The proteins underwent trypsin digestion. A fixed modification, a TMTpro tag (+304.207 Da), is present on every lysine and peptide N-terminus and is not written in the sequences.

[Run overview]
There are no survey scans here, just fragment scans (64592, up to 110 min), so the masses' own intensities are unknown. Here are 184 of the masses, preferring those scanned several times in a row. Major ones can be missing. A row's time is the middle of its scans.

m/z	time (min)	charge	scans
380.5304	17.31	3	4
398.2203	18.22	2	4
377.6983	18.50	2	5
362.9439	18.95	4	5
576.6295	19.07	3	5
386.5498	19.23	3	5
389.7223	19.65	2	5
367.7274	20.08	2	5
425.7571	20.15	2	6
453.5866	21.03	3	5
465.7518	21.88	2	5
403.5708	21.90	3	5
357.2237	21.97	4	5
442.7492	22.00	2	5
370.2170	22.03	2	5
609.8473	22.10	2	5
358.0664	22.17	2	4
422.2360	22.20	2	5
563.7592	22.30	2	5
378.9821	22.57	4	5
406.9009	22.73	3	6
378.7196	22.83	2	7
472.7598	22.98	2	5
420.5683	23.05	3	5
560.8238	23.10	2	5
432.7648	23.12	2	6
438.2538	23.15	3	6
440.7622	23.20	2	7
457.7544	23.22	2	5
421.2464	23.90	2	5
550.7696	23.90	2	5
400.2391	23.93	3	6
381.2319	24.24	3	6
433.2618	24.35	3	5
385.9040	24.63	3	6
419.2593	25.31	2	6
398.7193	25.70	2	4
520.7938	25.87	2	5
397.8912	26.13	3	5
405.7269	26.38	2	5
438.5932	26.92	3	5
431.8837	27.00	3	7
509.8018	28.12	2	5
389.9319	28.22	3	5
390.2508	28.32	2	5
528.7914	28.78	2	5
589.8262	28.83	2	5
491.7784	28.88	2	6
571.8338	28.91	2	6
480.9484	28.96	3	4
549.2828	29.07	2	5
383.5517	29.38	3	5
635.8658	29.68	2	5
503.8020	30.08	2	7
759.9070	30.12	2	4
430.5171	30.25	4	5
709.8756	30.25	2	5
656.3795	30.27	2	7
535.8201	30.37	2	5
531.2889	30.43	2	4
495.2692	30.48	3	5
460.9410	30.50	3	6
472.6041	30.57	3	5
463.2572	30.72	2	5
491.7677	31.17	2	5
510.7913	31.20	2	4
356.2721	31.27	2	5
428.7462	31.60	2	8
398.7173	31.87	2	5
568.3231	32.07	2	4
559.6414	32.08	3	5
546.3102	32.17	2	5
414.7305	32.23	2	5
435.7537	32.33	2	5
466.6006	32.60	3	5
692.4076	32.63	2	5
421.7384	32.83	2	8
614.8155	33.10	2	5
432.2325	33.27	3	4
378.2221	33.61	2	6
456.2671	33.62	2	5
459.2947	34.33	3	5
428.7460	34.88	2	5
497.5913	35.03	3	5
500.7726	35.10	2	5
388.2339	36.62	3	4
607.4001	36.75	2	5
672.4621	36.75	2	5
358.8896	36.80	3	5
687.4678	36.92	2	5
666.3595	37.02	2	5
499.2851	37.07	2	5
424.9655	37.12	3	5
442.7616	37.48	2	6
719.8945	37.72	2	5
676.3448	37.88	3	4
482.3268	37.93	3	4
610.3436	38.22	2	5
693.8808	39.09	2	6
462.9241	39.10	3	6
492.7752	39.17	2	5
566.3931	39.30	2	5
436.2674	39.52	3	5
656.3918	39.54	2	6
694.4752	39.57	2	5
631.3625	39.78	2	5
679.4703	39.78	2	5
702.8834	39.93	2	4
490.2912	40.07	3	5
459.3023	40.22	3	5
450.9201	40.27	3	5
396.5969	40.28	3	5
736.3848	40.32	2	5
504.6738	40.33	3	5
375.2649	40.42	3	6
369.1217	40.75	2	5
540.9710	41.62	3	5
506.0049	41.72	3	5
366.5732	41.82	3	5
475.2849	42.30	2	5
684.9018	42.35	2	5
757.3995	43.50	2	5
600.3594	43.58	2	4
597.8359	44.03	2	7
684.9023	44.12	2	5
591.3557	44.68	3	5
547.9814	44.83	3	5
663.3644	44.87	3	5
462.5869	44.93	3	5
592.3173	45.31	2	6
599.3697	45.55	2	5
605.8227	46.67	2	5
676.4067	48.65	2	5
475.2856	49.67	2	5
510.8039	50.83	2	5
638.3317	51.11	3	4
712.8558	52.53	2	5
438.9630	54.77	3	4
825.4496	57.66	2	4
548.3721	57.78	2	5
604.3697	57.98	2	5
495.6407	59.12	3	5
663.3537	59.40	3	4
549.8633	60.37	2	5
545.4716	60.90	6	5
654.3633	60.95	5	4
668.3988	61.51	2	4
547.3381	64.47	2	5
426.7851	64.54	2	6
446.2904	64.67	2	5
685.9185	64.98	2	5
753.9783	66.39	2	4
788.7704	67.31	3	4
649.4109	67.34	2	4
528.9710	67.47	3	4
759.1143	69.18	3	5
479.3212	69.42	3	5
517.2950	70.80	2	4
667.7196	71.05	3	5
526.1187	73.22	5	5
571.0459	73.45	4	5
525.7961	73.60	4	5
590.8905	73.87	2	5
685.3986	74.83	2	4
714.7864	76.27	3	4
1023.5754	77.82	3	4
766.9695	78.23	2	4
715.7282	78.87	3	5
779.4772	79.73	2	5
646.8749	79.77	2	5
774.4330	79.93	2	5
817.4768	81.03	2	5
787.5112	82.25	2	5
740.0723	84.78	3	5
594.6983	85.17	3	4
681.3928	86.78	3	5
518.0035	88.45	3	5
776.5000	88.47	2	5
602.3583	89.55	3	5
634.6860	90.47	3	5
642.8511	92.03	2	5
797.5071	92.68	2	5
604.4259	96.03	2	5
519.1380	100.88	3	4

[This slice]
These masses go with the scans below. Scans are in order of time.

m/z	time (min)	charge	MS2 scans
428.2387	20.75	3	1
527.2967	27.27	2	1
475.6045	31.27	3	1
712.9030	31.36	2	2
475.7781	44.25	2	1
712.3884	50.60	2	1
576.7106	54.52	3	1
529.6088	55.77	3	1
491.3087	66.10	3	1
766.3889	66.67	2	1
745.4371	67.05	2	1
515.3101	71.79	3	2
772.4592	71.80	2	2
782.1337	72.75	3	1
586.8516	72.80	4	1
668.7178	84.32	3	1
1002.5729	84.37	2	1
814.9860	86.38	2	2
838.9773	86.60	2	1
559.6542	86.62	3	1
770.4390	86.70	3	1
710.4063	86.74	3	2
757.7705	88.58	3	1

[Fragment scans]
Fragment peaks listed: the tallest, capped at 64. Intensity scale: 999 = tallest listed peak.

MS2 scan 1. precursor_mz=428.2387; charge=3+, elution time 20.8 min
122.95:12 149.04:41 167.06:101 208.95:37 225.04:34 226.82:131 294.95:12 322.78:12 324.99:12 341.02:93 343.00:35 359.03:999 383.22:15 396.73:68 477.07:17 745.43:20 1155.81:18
Identified fragments: no ion series assigned
Suggested sequence: no peptide assigned

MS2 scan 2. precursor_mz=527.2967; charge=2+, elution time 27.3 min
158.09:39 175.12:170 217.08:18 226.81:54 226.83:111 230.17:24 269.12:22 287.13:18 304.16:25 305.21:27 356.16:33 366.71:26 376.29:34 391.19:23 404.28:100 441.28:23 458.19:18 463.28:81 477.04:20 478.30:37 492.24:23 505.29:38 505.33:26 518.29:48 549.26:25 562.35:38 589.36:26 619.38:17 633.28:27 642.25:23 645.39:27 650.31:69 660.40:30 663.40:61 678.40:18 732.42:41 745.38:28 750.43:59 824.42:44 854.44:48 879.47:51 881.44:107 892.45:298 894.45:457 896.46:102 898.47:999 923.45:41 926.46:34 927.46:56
Identified fragments: 175.12 -> y(1), 404.28 -> b(1), 650.31 -> y(6), 663.40 -> b(4), 750.43 -> b(5), 879.47 -> b(6), 518.29 -> p-H2O^2, 732.42 -> b(5)-H2O, 158.09 -> y(1)-NH3, 562.35 -> b(3), 376.29 -> a(1), 305.21 -> cleaved tag, 633.28 -> y(6)-NH3, 645.39 -> b(4)-H2O, 505.33 -> b(2), 549.26 -> y(5), 304.16 -> y(2), 492.24 -> y(4), 391.19 -> y(3), 287.13 -> y(2)-NH3
Suggested sequence: VTGTSER
Estimated probability: 0.99

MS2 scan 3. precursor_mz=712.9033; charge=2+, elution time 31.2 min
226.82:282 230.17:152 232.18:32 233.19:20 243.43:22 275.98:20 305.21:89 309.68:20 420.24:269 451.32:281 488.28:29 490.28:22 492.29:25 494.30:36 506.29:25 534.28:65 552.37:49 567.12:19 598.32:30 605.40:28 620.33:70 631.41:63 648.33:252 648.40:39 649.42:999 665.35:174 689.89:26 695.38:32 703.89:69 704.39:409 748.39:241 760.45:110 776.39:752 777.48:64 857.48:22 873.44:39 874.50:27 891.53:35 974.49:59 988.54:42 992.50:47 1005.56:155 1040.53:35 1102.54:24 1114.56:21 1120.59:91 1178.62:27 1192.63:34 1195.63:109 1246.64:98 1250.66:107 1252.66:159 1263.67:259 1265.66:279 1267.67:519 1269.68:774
Identified fragments: 649.42 -> y(3), 776.39 -> b(4), 704.39 -> p-NH3^2, 451.32 -> y(1), 420.24 -> b(1), 648.33 -> b(3), 748.39 -> a(4), 1005.56 -> y(6), 760.45 -> y(4)-NH3, 305.21 -> cleaved tag, 620.33 -> a(3), 703.89 -> p-H2O^2, 534.28 -> b(2), 777.48 -> y(4), 631.41 -> y(3)-H2O, 974.49 -> b(6), 552.37 -> y(2), 988.54 -> y(6)-NH3, 873.44 -> b(5), 891.53 -> y(5), 874.50 -> y(5)-NH3, 506.29 -> a(2)
Suggested sequence: DNNQPTK
Estimated probability: 0.99

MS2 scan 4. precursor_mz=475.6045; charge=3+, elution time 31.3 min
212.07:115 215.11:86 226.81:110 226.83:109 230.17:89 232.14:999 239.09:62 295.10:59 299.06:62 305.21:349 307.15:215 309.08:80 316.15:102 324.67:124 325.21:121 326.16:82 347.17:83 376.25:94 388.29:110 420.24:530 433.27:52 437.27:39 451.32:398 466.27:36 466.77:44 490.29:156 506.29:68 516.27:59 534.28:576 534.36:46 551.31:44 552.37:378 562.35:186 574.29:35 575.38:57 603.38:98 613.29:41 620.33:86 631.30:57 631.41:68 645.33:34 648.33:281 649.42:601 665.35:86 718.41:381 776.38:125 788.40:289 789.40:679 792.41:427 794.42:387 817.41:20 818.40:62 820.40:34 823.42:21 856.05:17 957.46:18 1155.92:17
Same neutral mass as scan 3, in a different charge state and at about the same time. Shared peaks include that scan's b(1), b(2), b(3), b(4), y(1), y(2) and y(3).
Identified fragments: 649.42 -> y(3), 534.28 -> b(2), 420.24 -> b(1), 451.32 -> y(1), 552.37 -> y(2), 305.21 -> cleaved tag, 648.33 -> b(3), 776.38 -> b(4), 325.21 -> y(3)^2, 620.33 -> a(3), 506.29 -> a(2), 631.41 -> y(3)-H2O, 516.27 -> b(2)-H2O, 631.30 -> b(3)-NH3, 534.36 -> y(2)-H2O, 957.46 -> b(6)-NH3
Suggested sequence: DNNQPTK
Estimated probability: 0.99

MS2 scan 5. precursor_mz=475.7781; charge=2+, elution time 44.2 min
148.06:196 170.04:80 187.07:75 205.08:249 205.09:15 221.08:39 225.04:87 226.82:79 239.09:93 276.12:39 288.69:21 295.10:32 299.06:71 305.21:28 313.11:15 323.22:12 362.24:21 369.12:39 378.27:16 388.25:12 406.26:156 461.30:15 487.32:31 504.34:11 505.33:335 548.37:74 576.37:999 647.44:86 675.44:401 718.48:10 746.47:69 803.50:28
Identified fragments: 576.37 -> b(3), 675.44 -> b(4), 505.33 -> b(2), 205.08 -> y(2), 148.06 -> y(1), 406.26 -> b(1), 647.44 -> a(4), 187.07 -> y(2)-H2O, 548.37 -> a(3), 746.47 -> b(5), 276.12 -> y(3), 487.32 -> b(2)-H2O, 803.50 -> b(6), 305.21 -> cleaved tag, 378.27 -> a(1), 718.48 -> a(5)
Suggested sequence: TVAVAGE
Estimated probability: 0.99

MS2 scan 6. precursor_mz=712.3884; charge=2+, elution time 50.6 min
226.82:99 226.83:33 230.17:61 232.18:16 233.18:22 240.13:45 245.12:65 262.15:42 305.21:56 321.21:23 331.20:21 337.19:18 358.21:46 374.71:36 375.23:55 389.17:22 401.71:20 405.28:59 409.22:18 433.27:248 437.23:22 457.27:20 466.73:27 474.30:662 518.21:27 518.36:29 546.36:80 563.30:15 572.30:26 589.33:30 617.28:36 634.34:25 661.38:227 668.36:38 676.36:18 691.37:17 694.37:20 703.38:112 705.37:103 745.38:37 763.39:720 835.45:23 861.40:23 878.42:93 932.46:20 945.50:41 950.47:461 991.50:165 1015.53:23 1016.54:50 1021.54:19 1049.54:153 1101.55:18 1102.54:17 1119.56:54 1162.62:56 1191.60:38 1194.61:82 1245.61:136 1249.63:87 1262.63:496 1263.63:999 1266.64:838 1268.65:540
Identified fragments: 763.39 -> y(7), 474.30 -> y(4), 950.47 -> b(6), 433.27 -> b(1), 661.38 -> b(3), 991.50 -> y(9), 1049.54 -> b(7), 703.38 -> p-H2O^2, 878.42 -> y(8), 546.36 -> b(2), 245.12 -> y(2)-NH3, 405.28 -> a(1), 1162.62 -> b(8), 305.21 -> cleaved tag, 375.23 -> y(3), 358.21 -> y(3)-NH3, 262.15 -> y(2), 745.38 -> y(7)-H2O, 589.33 -> y(5), 518.36 -> a(2), 572.30 -> y(5)-NH3, 835.45 -> b(5), 861.40 -> y(8)-NH3, 389.17 -> SSDV internal, 457.27 -> y(4)-NH3, 932.46 -> b(6)-H2O, 676.36 -> y(6)
Suggested sequence: QIDSSDVLSR
Estimated probability: 0.99

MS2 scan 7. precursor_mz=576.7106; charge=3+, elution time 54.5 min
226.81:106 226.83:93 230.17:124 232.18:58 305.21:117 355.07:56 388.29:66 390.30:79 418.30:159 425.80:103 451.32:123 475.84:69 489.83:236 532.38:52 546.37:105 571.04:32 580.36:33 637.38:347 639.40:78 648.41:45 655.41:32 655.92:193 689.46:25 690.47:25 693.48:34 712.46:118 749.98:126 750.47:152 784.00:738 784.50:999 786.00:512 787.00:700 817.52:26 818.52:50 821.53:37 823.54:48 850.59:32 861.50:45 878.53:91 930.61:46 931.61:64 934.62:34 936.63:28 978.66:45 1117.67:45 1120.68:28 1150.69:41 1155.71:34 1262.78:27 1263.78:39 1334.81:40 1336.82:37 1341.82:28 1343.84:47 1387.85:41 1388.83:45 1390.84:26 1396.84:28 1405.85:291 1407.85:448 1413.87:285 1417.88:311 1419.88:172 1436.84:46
Identified fragments: 637.38 -> y(3), 489.83 -> b(3)^2, 655.92 -> y(6)^2, 418.30 -> b(1), 750.47 -> y(4), 451.32 -> y(1), 305.21 -> cleaved tag, 546.37 -> b(4)^2, 425.80 -> b(2)^2, 878.53 -> y(5), 390.30 -> a(1), 639.40 -> b(6)^2, 978.66 -> b(3), 861.50 -> y(5)-NH3, 580.36 -> y(2), 571.04 -> p-NH3^3
Suggested sequence: LKQIGEK
Estimated probability: 0.75
Other possibilities: LKQLGEK (confidence 0.25)
Mass alone cannot separate the I and L versions.

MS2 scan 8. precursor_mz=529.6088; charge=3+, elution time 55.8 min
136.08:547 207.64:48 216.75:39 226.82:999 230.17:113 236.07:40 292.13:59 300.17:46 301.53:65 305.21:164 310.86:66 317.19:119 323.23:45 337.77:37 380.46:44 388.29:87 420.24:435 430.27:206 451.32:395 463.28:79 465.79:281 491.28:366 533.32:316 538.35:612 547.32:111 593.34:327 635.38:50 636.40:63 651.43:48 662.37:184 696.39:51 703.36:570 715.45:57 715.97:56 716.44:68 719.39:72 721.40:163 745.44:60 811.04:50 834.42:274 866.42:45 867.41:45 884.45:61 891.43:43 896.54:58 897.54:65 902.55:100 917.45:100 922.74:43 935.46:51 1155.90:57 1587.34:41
Identified fragments: 703.36 -> b(4), 136.08 -> imm(Y), 420.24 -> b(1), 491.28 -> b(2), 593.34 -> y(5), 430.27 -> y(4), 305.21 -> cleaved tag, 721.40 -> y(6), 317.19 -> y(3), 463.28 -> a(2), 300.17 -> y(3)-NH3, 866.42 -> b(5)
Suggested sequence: DAPDYQYLAAR
Estimated probability: 0.99

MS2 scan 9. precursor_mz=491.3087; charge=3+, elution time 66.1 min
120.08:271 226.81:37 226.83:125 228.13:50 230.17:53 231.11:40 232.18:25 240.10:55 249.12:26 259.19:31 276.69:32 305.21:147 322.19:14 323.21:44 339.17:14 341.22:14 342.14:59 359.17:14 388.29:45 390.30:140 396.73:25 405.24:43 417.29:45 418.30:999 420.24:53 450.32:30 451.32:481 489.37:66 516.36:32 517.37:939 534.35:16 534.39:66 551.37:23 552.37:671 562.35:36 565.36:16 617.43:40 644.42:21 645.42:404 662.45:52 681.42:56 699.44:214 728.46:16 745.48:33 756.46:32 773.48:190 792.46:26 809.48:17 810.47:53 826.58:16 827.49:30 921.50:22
Identified fragments: 418.30 -> b(1), 517.37 -> b(2), 552.37 -> y(2), 451.32 -> y(1), 645.42 -> b(3), 120.08 -> imm(F), 699.44 -> y(3), 773.48 -> b(4), 305.21 -> cleaved tag, 390.30 -> a(1), 489.37 -> a(2), 681.42 -> y(3)-H2O, 810.47 -> y(4)-NH3, 228.13 -> VQ internal, 405.24 -> y(4)-H2O^2, 617.43 -> a(3), 231.11 -> FT-H2O internal, 756.46 -> b(4)-NH3, 276.69 -> y(2)^2, 827.49 -> y(4), 249.12 -> FT internal, 809.48 -> y(4)-H2O, 341.22 -> y(3)-H2O^2
Suggested sequence: LVQQFTK
Estimated probability: 0.99

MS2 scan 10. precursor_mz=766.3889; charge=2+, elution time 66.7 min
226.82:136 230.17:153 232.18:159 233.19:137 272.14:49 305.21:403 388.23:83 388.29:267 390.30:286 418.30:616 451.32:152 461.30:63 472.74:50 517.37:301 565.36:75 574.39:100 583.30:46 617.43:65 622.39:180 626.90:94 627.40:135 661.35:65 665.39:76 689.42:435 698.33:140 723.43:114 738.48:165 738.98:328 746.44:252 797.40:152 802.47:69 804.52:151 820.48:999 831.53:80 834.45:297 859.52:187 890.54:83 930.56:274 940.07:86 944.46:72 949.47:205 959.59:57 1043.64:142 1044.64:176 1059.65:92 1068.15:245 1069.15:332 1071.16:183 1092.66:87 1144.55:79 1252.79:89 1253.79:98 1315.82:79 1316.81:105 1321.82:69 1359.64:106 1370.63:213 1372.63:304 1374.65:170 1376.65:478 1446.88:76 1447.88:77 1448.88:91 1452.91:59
Identified fragments: 305.21 -> cleaved tag, 834.45 -> y(7), 949.47 -> y(8), 797.40 -> b(4), 698.33 -> b(3), 388.23 -> y(3), 1144.55 -> b(7), 944.46 -> b(5), 272.14 -> y(2)-NH3, 583.30 -> b(2)
Suggested sequence: YDDVFAEVNR
Estimated probability: 0.90
Apparently also in the isolation window: IVGDGIAIKPTGNK, charge 3, m/z 765.81; its peaks: 451.32 -> y(1), 517.37 -> b(2), 565.36 -> y(2), 574.39 -> b(3), 622.39 -> y(3), 689.42 -> b(4), 723.43 -> y(4), 746.44 -> b(5), 820.48 -> y(5), 859.52 -> b(6), 930.56 -> b(7), 1043.64 -> b(8), 1252.79 -> y(6)

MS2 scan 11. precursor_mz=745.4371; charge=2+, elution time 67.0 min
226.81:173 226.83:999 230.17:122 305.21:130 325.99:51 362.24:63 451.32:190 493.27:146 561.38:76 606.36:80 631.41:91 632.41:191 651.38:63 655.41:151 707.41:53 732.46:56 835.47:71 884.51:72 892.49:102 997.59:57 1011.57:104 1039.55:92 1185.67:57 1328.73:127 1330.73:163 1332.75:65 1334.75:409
Identified fragments: 451.32 -> y(1), 655.41 -> y(3), 493.27 -> b(2), 305.21 -> cleaved tag, 892.49 -> b(6), 1039.55 -> b(7), 606.36 -> b(3), 884.51 -> y(5), 835.47 -> b(5), 362.24 -> b(1), 997.59 -> y(6), 707.41 -> b(4)
Suggested sequence: GMLTQGFK
Estimated probability: 0.99

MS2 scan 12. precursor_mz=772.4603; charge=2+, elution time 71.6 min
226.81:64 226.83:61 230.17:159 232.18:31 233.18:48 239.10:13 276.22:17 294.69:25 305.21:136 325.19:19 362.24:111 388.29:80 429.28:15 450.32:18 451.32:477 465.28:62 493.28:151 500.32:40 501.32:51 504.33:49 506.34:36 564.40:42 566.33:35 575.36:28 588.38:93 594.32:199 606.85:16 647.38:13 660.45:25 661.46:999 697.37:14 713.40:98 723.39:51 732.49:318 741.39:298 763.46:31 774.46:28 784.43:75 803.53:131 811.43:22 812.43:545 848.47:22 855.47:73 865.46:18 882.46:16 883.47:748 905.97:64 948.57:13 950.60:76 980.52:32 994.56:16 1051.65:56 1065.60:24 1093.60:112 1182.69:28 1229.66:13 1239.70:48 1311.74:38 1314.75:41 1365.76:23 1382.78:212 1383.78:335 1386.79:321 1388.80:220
Identified fragments: 661.46 -> y(3), 883.47 -> b(6), 812.43 -> b(5), 451.32 -> y(1), 732.49 -> y(4), 741.39 -> b(4), 594.32 -> b(3), 493.28 -> b(2), 305.21 -> cleaved tag, 803.53 -> y(5), 1093.60 -> b(8), 362.24 -> b(1), 713.40 -> a(4), 950.60 -> y(6), 784.43 -> a(5), 855.47 -> a(6), 465.28 -> a(2), 1051.65 -> y(7), 723.39 -> b(4)-H2O, 564.40 -> y(2), 566.33 -> a(3), 980.52 -> b(7), 763.46 -> p-H2O^2, 1182.69 -> y(8), 1065.60 -> a(8), 865.46 -> b(6)-H2O
Suggested sequence: GMTFAAPIK
Estimated probability: 0.99

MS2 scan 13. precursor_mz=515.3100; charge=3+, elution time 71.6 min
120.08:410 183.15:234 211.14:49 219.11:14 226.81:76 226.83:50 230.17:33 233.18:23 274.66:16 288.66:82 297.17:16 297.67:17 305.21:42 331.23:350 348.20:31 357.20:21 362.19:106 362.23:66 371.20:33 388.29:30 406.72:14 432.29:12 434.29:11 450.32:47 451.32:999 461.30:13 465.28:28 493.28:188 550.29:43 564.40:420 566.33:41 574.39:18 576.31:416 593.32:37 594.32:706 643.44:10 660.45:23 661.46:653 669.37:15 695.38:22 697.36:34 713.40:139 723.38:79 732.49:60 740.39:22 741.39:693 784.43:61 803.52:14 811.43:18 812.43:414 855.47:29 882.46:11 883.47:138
The same neutral mass as scan 12, at another charge and at about the same time. Shared peaks include scan 12's b(4), b(5), b(6), y(1), y(2), y(3), y(4) and y(5).
Identified fragments: 451.32 -> y(1), 594.32 -> b(3), 741.39 -> b(4), 661.46 -> y(3), 564.40 -> y(2), 576.31 -> b(3)-H2O, 812.43 -> b(5), 120.08 -> imm(F), 331.23 -> y(3)^2, 183.15 -> PI-CO internal, 493.28 -> b(2), 713.40 -> a(4), 883.47 -> b(6), 723.38 -> b(4)-H2O, 362.23 -> b(1), 784.43 -> a(5), 732.49 -> y(4), 211.14 -> PI internal, 305.21 -> cleaved tag, 566.33 -> a(3), 855.47 -> a(6), 465.28 -> a(2), 219.11 -> FA internal, 803.52 -> y(5), 434.29 -> y(1)-NH3, 643.44 -> y(3)-H2O
Suggested sequence: GMTFAAPIK
Estimated probability: 0.99

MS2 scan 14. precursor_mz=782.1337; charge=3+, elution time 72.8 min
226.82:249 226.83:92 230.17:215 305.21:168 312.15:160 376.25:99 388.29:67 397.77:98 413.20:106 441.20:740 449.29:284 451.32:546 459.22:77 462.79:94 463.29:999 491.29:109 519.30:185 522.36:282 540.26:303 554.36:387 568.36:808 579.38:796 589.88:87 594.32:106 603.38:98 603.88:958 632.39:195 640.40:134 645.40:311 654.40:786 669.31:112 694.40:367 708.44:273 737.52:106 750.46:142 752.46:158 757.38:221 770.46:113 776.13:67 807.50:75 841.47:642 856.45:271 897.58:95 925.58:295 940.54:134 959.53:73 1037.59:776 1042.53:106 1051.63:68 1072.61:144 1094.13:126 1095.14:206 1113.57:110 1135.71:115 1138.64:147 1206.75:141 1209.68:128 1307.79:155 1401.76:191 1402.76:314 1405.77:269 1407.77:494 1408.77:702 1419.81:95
Identified fragments: 463.29 -> b(3)^2, 603.88 -> b(6)^2, 568.36 -> b(5)^2, 579.38 -> y(3), 654.40 -> b(7)^2, 1037.59 -> y(7), 841.47 -> y(5), 451.32 -> y(1), 694.40 -> y(4), 645.40 -> b(7)-H2O^2, 925.58 -> b(3), 522.36 -> y(2), 519.30 -> y(7)^2, 305.21 -> cleaved tag, 752.46 -> b(9)^2, 1307.79 -> b(7), 1138.64 -> y(8), 1206.75 -> b(6), 940.54 -> y(6), 1209.68 -> y(9), 1135.71 -> b(5), 737.52 -> b(1), 397.77 -> b(2)^2, 1419.81 -> y(11), 897.58 -> a(3), 459.22 -> PVFD internal, 776.13 -> p-H2O^3
Suggested sequence: KGMPIATPVFDGAK
Estimated probability: 0.99
Apparently also in the isolation window: ASMYVWAK, charge 2, m/z 782.45; its peaks: 594.32 -> b(3), 708.44 -> y(3), 757.38 -> b(4), 807.50 -> y(4), 856.45 -> b(5), 1042.53 -> b(6), 1113.57 -> b(7)

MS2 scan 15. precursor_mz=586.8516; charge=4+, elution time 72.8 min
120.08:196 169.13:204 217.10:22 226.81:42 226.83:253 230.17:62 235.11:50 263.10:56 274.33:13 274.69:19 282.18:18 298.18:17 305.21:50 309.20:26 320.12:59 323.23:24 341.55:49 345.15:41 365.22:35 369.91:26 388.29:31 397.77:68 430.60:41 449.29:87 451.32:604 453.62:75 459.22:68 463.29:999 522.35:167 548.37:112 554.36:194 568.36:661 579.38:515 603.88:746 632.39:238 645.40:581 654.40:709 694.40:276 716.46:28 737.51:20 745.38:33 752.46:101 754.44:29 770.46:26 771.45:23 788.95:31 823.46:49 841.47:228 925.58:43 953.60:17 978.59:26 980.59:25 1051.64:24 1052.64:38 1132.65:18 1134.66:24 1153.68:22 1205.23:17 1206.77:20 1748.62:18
Same neutral mass as scan 14, in a different charge state and at about the same time. The peaks in common include scan 14's b(6)^2, b(7)^2, b(9)^2, y(1), y(2), y(3), y(4) and y(5).
Identified fragments: 463.29 -> b(3)^2, 603.88 -> b(6)^2, 654.40 -> b(7)^2, 568.36 -> b(5)^2, 451.32 -> y(1), 645.40 -> b(7)-H2O^2, 579.38 -> y(3), 694.40 -> y(4), 841.47 -> y(5), 120.08 -> imm(F), 522.35 -> y(2), 752.46 -> b(9)^2, 459.22 -> PVFD internal, 397.77 -> b(2)^2, 320.12 -> FDG internal, 263.10 -> FD internal, 305.21 -> cleaved tag, 235.11 -> FD-CO internal, 823.46 -> y(5)-H2O, 925.58 -> b(3), 737.51 -> b(1), 282.18 -> PIA internal, 298.18 -> TPV internal
Suggested sequence: KGMPIATPVFDGAK
Estimated probability: 0.99

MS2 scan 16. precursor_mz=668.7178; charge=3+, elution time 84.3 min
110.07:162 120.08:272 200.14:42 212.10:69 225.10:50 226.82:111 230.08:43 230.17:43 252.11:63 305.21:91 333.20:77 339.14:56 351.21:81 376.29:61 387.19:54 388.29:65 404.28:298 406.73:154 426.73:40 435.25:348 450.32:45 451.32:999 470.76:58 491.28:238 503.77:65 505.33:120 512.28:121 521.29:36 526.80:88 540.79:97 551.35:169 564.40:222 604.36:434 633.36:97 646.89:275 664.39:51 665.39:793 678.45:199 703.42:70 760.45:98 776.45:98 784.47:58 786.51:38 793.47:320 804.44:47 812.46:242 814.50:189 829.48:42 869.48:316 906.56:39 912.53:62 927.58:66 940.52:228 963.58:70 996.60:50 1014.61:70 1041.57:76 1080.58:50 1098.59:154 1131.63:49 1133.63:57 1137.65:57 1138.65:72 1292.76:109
Identified fragments: 451.32 -> y(1), 665.39 -> b(3), 793.47 -> y(4), 869.48 -> b(5), 404.28 -> b(1), 120.08 -> imm(F), 812.46 -> b(4), 940.52 -> b(6), 564.40 -> y(2), 678.45 -> y(3), 551.35 -> b(2), 1098.59 -> b(8), 776.45 -> y(4)-NH3, 305.21 -> cleaved tag, 1041.57 -> b(7), 963.58 -> y(6), 912.53 -> a(6), 376.29 -> a(1), 784.47 -> a(4), 387.19 -> TGID internal, 1080.58 -> b(8)-H2O, 230.08 -> DN internal, 906.56 -> y(5)
Suggested sequence: VFNFGATGIDNIK
Estimated probability: 0.99
Apparently also in the isolation window: ADLPLLSHNLPADFAALRK, charge 4, m/z 668.40; its peaks: 491.28 -> b(2), 604.36 -> b(3), 814.50 -> b(5), 927.58 -> b(6), 1014.61 -> b(7), 1292.76 -> y(9)

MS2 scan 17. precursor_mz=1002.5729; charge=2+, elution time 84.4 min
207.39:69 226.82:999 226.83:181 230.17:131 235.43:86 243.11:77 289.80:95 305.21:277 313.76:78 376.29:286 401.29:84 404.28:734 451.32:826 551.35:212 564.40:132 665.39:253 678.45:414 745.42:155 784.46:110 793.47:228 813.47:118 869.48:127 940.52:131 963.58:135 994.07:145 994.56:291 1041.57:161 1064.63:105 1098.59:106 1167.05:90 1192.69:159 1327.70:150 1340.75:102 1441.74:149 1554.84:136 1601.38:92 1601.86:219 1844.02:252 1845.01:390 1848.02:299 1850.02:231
Same neutral mass as scan 16, in a different charge state and at about the same time. Shared peaks include that scan's b(6), b(7), b(8), y(1), y(2), y(3), y(4) and y(6).
Identified fragments: 451.32 -> y(1), 404.28 -> b(1), 678.45 -> y(3), 376.29 -> a(1), 305.21 -> cleaved tag, 665.39 -> b(3), 793.47 -> y(4), 551.35 -> b(2), 1041.57 -> b(7), 1192.69 -> y(9), 963.58 -> y(6), 564.40 -> y(2), 940.52 -> b(6), 869.48 -> b(5), 1098.59 -> b(8), 1064.63 -> y(7)
Suggested sequence: VFNFGATGIDNIK
Estimated probability: 0.99

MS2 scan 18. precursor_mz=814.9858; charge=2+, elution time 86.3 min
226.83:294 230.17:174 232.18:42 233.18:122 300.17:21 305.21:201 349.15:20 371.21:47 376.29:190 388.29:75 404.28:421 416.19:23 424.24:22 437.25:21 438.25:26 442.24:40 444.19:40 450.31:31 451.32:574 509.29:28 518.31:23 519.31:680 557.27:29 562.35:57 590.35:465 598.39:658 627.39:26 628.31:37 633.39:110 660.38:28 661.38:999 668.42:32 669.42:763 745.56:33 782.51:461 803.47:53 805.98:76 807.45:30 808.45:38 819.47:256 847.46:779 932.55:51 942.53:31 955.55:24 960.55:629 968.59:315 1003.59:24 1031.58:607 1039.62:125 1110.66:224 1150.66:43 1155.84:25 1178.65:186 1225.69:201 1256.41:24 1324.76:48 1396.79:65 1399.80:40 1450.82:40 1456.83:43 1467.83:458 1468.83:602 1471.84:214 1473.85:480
Identified fragments: 661.38 -> b(4), 847.46 -> b(5), 669.42 -> y(3), 519.31 -> b(2), 598.39 -> y(2), 960.55 -> b(6), 1031.58 -> b(7), 451.32 -> y(1), 590.35 -> b(3), 782.51 -> y(4), 404.28 -> b(1), 968.59 -> y(5), 819.47 -> a(5), 1110.66 -> y(7), 305.21 -> cleaved tag, 1225.69 -> y(8), 376.29 -> a(1), 1178.65 -> b(8), 1039.62 -> y(6), 633.39 -> a(4), 805.98 -> p-H2O^2, 562.35 -> a(3), 932.55 -> a(6), 371.21 -> AWL internal, 1150.66 -> a(8), 444.19 -> DAAW internal, 442.24 -> AAWL internal, 942.53 -> b(6)-H2O, 1003.59 -> a(7), 300.17 -> WL internal
Suggested sequence: VDAAWLAFK
Estimated probability: 0.99

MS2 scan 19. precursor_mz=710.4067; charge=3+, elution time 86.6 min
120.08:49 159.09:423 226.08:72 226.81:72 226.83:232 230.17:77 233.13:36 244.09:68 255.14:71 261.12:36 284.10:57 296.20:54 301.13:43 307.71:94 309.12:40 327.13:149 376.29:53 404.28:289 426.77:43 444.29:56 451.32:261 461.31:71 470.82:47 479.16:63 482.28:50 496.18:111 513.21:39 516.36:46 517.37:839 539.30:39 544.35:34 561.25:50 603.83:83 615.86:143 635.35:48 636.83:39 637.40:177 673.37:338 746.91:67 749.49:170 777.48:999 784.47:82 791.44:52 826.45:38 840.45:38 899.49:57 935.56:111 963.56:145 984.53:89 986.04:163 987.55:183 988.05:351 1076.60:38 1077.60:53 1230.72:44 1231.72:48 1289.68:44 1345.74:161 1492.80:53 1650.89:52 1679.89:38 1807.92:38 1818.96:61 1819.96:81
Identified fragments: 159.09 -> imm(W), 673.37 -> b(9)^2, 451.32 -> y(1), 637.40 -> y(2), 1345.74 -> b(9), 615.86 -> b(8)^2, 784.47 -> y(3), 461.31 -> b(1), 746.91 -> b(10)^2, 899.49 -> y(4), 1492.80 -> b(10), 1650.89 -> y(11)-H2O, 120.08 -> imm(F), 1231.72 -> b(8) M+1, 1230.72 -> b(8), 426.77 -> b(5)-NH3^2
Suggested sequence: RPPITVFDDFWK
Estimated probability: 0.90

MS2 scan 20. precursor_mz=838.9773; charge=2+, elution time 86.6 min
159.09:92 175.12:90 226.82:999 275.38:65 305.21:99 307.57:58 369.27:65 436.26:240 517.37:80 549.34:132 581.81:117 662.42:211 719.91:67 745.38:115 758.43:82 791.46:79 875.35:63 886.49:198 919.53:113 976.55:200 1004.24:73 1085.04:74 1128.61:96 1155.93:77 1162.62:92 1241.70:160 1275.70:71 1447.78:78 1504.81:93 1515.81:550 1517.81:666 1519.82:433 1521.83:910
Identified fragments: 436.26 -> b(1), 662.42 -> b(3), 976.55 -> b(6), 886.49 -> y(8), 1241.70 -> y(11), 549.34 -> b(2), 919.53 -> b(5), 305.21 -> cleaved tag, 1128.61 -> y(10), 159.09 -> imm(W), 1162.62 -> b(7), 175.12 -> y(1), 758.43 -> y(7), 791.46 -> b(4), 1275.70 -> b(8)
Suggested sequence: MLLEQGWLVGAR
Estimated probability: 0.99

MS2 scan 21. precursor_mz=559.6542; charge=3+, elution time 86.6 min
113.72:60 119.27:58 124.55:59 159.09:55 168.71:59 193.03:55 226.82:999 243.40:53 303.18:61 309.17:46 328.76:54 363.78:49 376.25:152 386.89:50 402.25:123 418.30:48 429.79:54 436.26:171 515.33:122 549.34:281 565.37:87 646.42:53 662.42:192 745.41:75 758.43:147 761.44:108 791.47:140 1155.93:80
Same neutral mass as scan 20, at another charge and at about the same time. The peaks in common include scan 20's b(1), b(2), b(3), b(4) and y(7).
Identified fragments: 549.34 -> b(2), 662.42 -> b(3), 436.26 -> b(1), 758.43 -> y(7), 791.47 -> b(4), 402.25 -> y(4), 515.33 -> y(5), 303.18 -> y(3), 159.09 -> imm(W)
Suggested sequence: MLLEQGWLVGAR
Estimated probability: 0.99

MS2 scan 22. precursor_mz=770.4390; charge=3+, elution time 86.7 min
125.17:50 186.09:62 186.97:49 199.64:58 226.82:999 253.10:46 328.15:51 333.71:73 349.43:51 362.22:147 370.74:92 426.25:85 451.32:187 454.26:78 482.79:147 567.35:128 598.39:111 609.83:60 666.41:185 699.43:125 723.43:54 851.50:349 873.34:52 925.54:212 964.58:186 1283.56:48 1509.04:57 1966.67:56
Identified fragments: 851.50 -> b(5), 925.54 -> y(5), 451.32 -> y(1), 964.58 -> b(6), 666.41 -> b(3), 567.35 -> b(2), 699.43 -> y(3), 598.39 -> y(2), 454.26 -> y(5)-H2O^2, 186.09 -> GQ internal, 723.43 -> b(4), 328.15 -> PET internal
Suggested sequence: VYVGQLFVSSPETFK
Estimated probability: 0.99

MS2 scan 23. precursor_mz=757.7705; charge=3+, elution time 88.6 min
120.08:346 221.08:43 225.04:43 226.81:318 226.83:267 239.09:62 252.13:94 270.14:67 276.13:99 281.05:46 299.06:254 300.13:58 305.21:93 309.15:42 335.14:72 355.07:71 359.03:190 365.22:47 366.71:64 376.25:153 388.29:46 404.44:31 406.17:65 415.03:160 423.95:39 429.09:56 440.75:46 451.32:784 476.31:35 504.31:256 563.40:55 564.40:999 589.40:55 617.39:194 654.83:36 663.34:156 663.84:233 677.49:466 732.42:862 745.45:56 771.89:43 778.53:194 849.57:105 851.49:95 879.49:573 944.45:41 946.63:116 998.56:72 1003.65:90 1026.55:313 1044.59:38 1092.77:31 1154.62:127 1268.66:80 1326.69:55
Identified fragments: 564.40 -> y(2), 732.42 -> b(4), 451.32 -> y(1), 879.49 -> b(5), 677.49 -> y(3), 120.08 -> imm(F), 1026.55 -> b(6), 504.31 -> b(2), 778.53 -> y(4), 617.39 -> b(3), 376.25 -> b(1), 1154.62 -> b(7), 946.63 -> y(6), 849.57 -> y(5), 276.13 -> FQ internal, 851.49 -> a(5), 252.13 -> PAT-H2O internal, 305.21 -> cleaved tag, 1003.65 -> y(7), 1268.66 -> b(8), 998.56 -> a(6), 270.14 -> PAT internal, 300.13 -> QNG internal, 589.40 -> a(3), 476.31 -> a(2)
Suggested sequence: AQLDFFQNGPATLLK
Estimated probability: 0.99

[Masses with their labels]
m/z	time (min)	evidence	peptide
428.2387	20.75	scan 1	unlabelled
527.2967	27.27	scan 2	VTGTSER
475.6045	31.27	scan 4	DNNQPTK
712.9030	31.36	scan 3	DNNQPTK
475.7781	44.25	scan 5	TVAVAGE
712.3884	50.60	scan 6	QIDSSDVLSR
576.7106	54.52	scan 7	LKQIGEK (I or L uncertain)
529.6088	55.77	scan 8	DAPDYQYLAAR
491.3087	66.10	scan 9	LVQQFTK
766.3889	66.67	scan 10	YDDVFAEVNR
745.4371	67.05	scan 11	GMLTQGFK
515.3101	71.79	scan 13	GMTFAAPIK
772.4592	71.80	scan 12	GMTFAAPIK
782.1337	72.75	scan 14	KGMPIATPVFDGAK
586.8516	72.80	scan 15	KGMPIATPVFDGAK
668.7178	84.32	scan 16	VFNFGATGIDNIK
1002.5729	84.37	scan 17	VFNFGATGIDNIK
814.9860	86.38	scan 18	VDAAWLAFK
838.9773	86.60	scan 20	MLLEQGWLVGAR
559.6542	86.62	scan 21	MLLEQGWLVGAR
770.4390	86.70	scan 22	VYVGQLFVSSPETFK
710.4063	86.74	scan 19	RPPITVFDDFWK
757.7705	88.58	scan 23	AQLDFFQNGPATLLK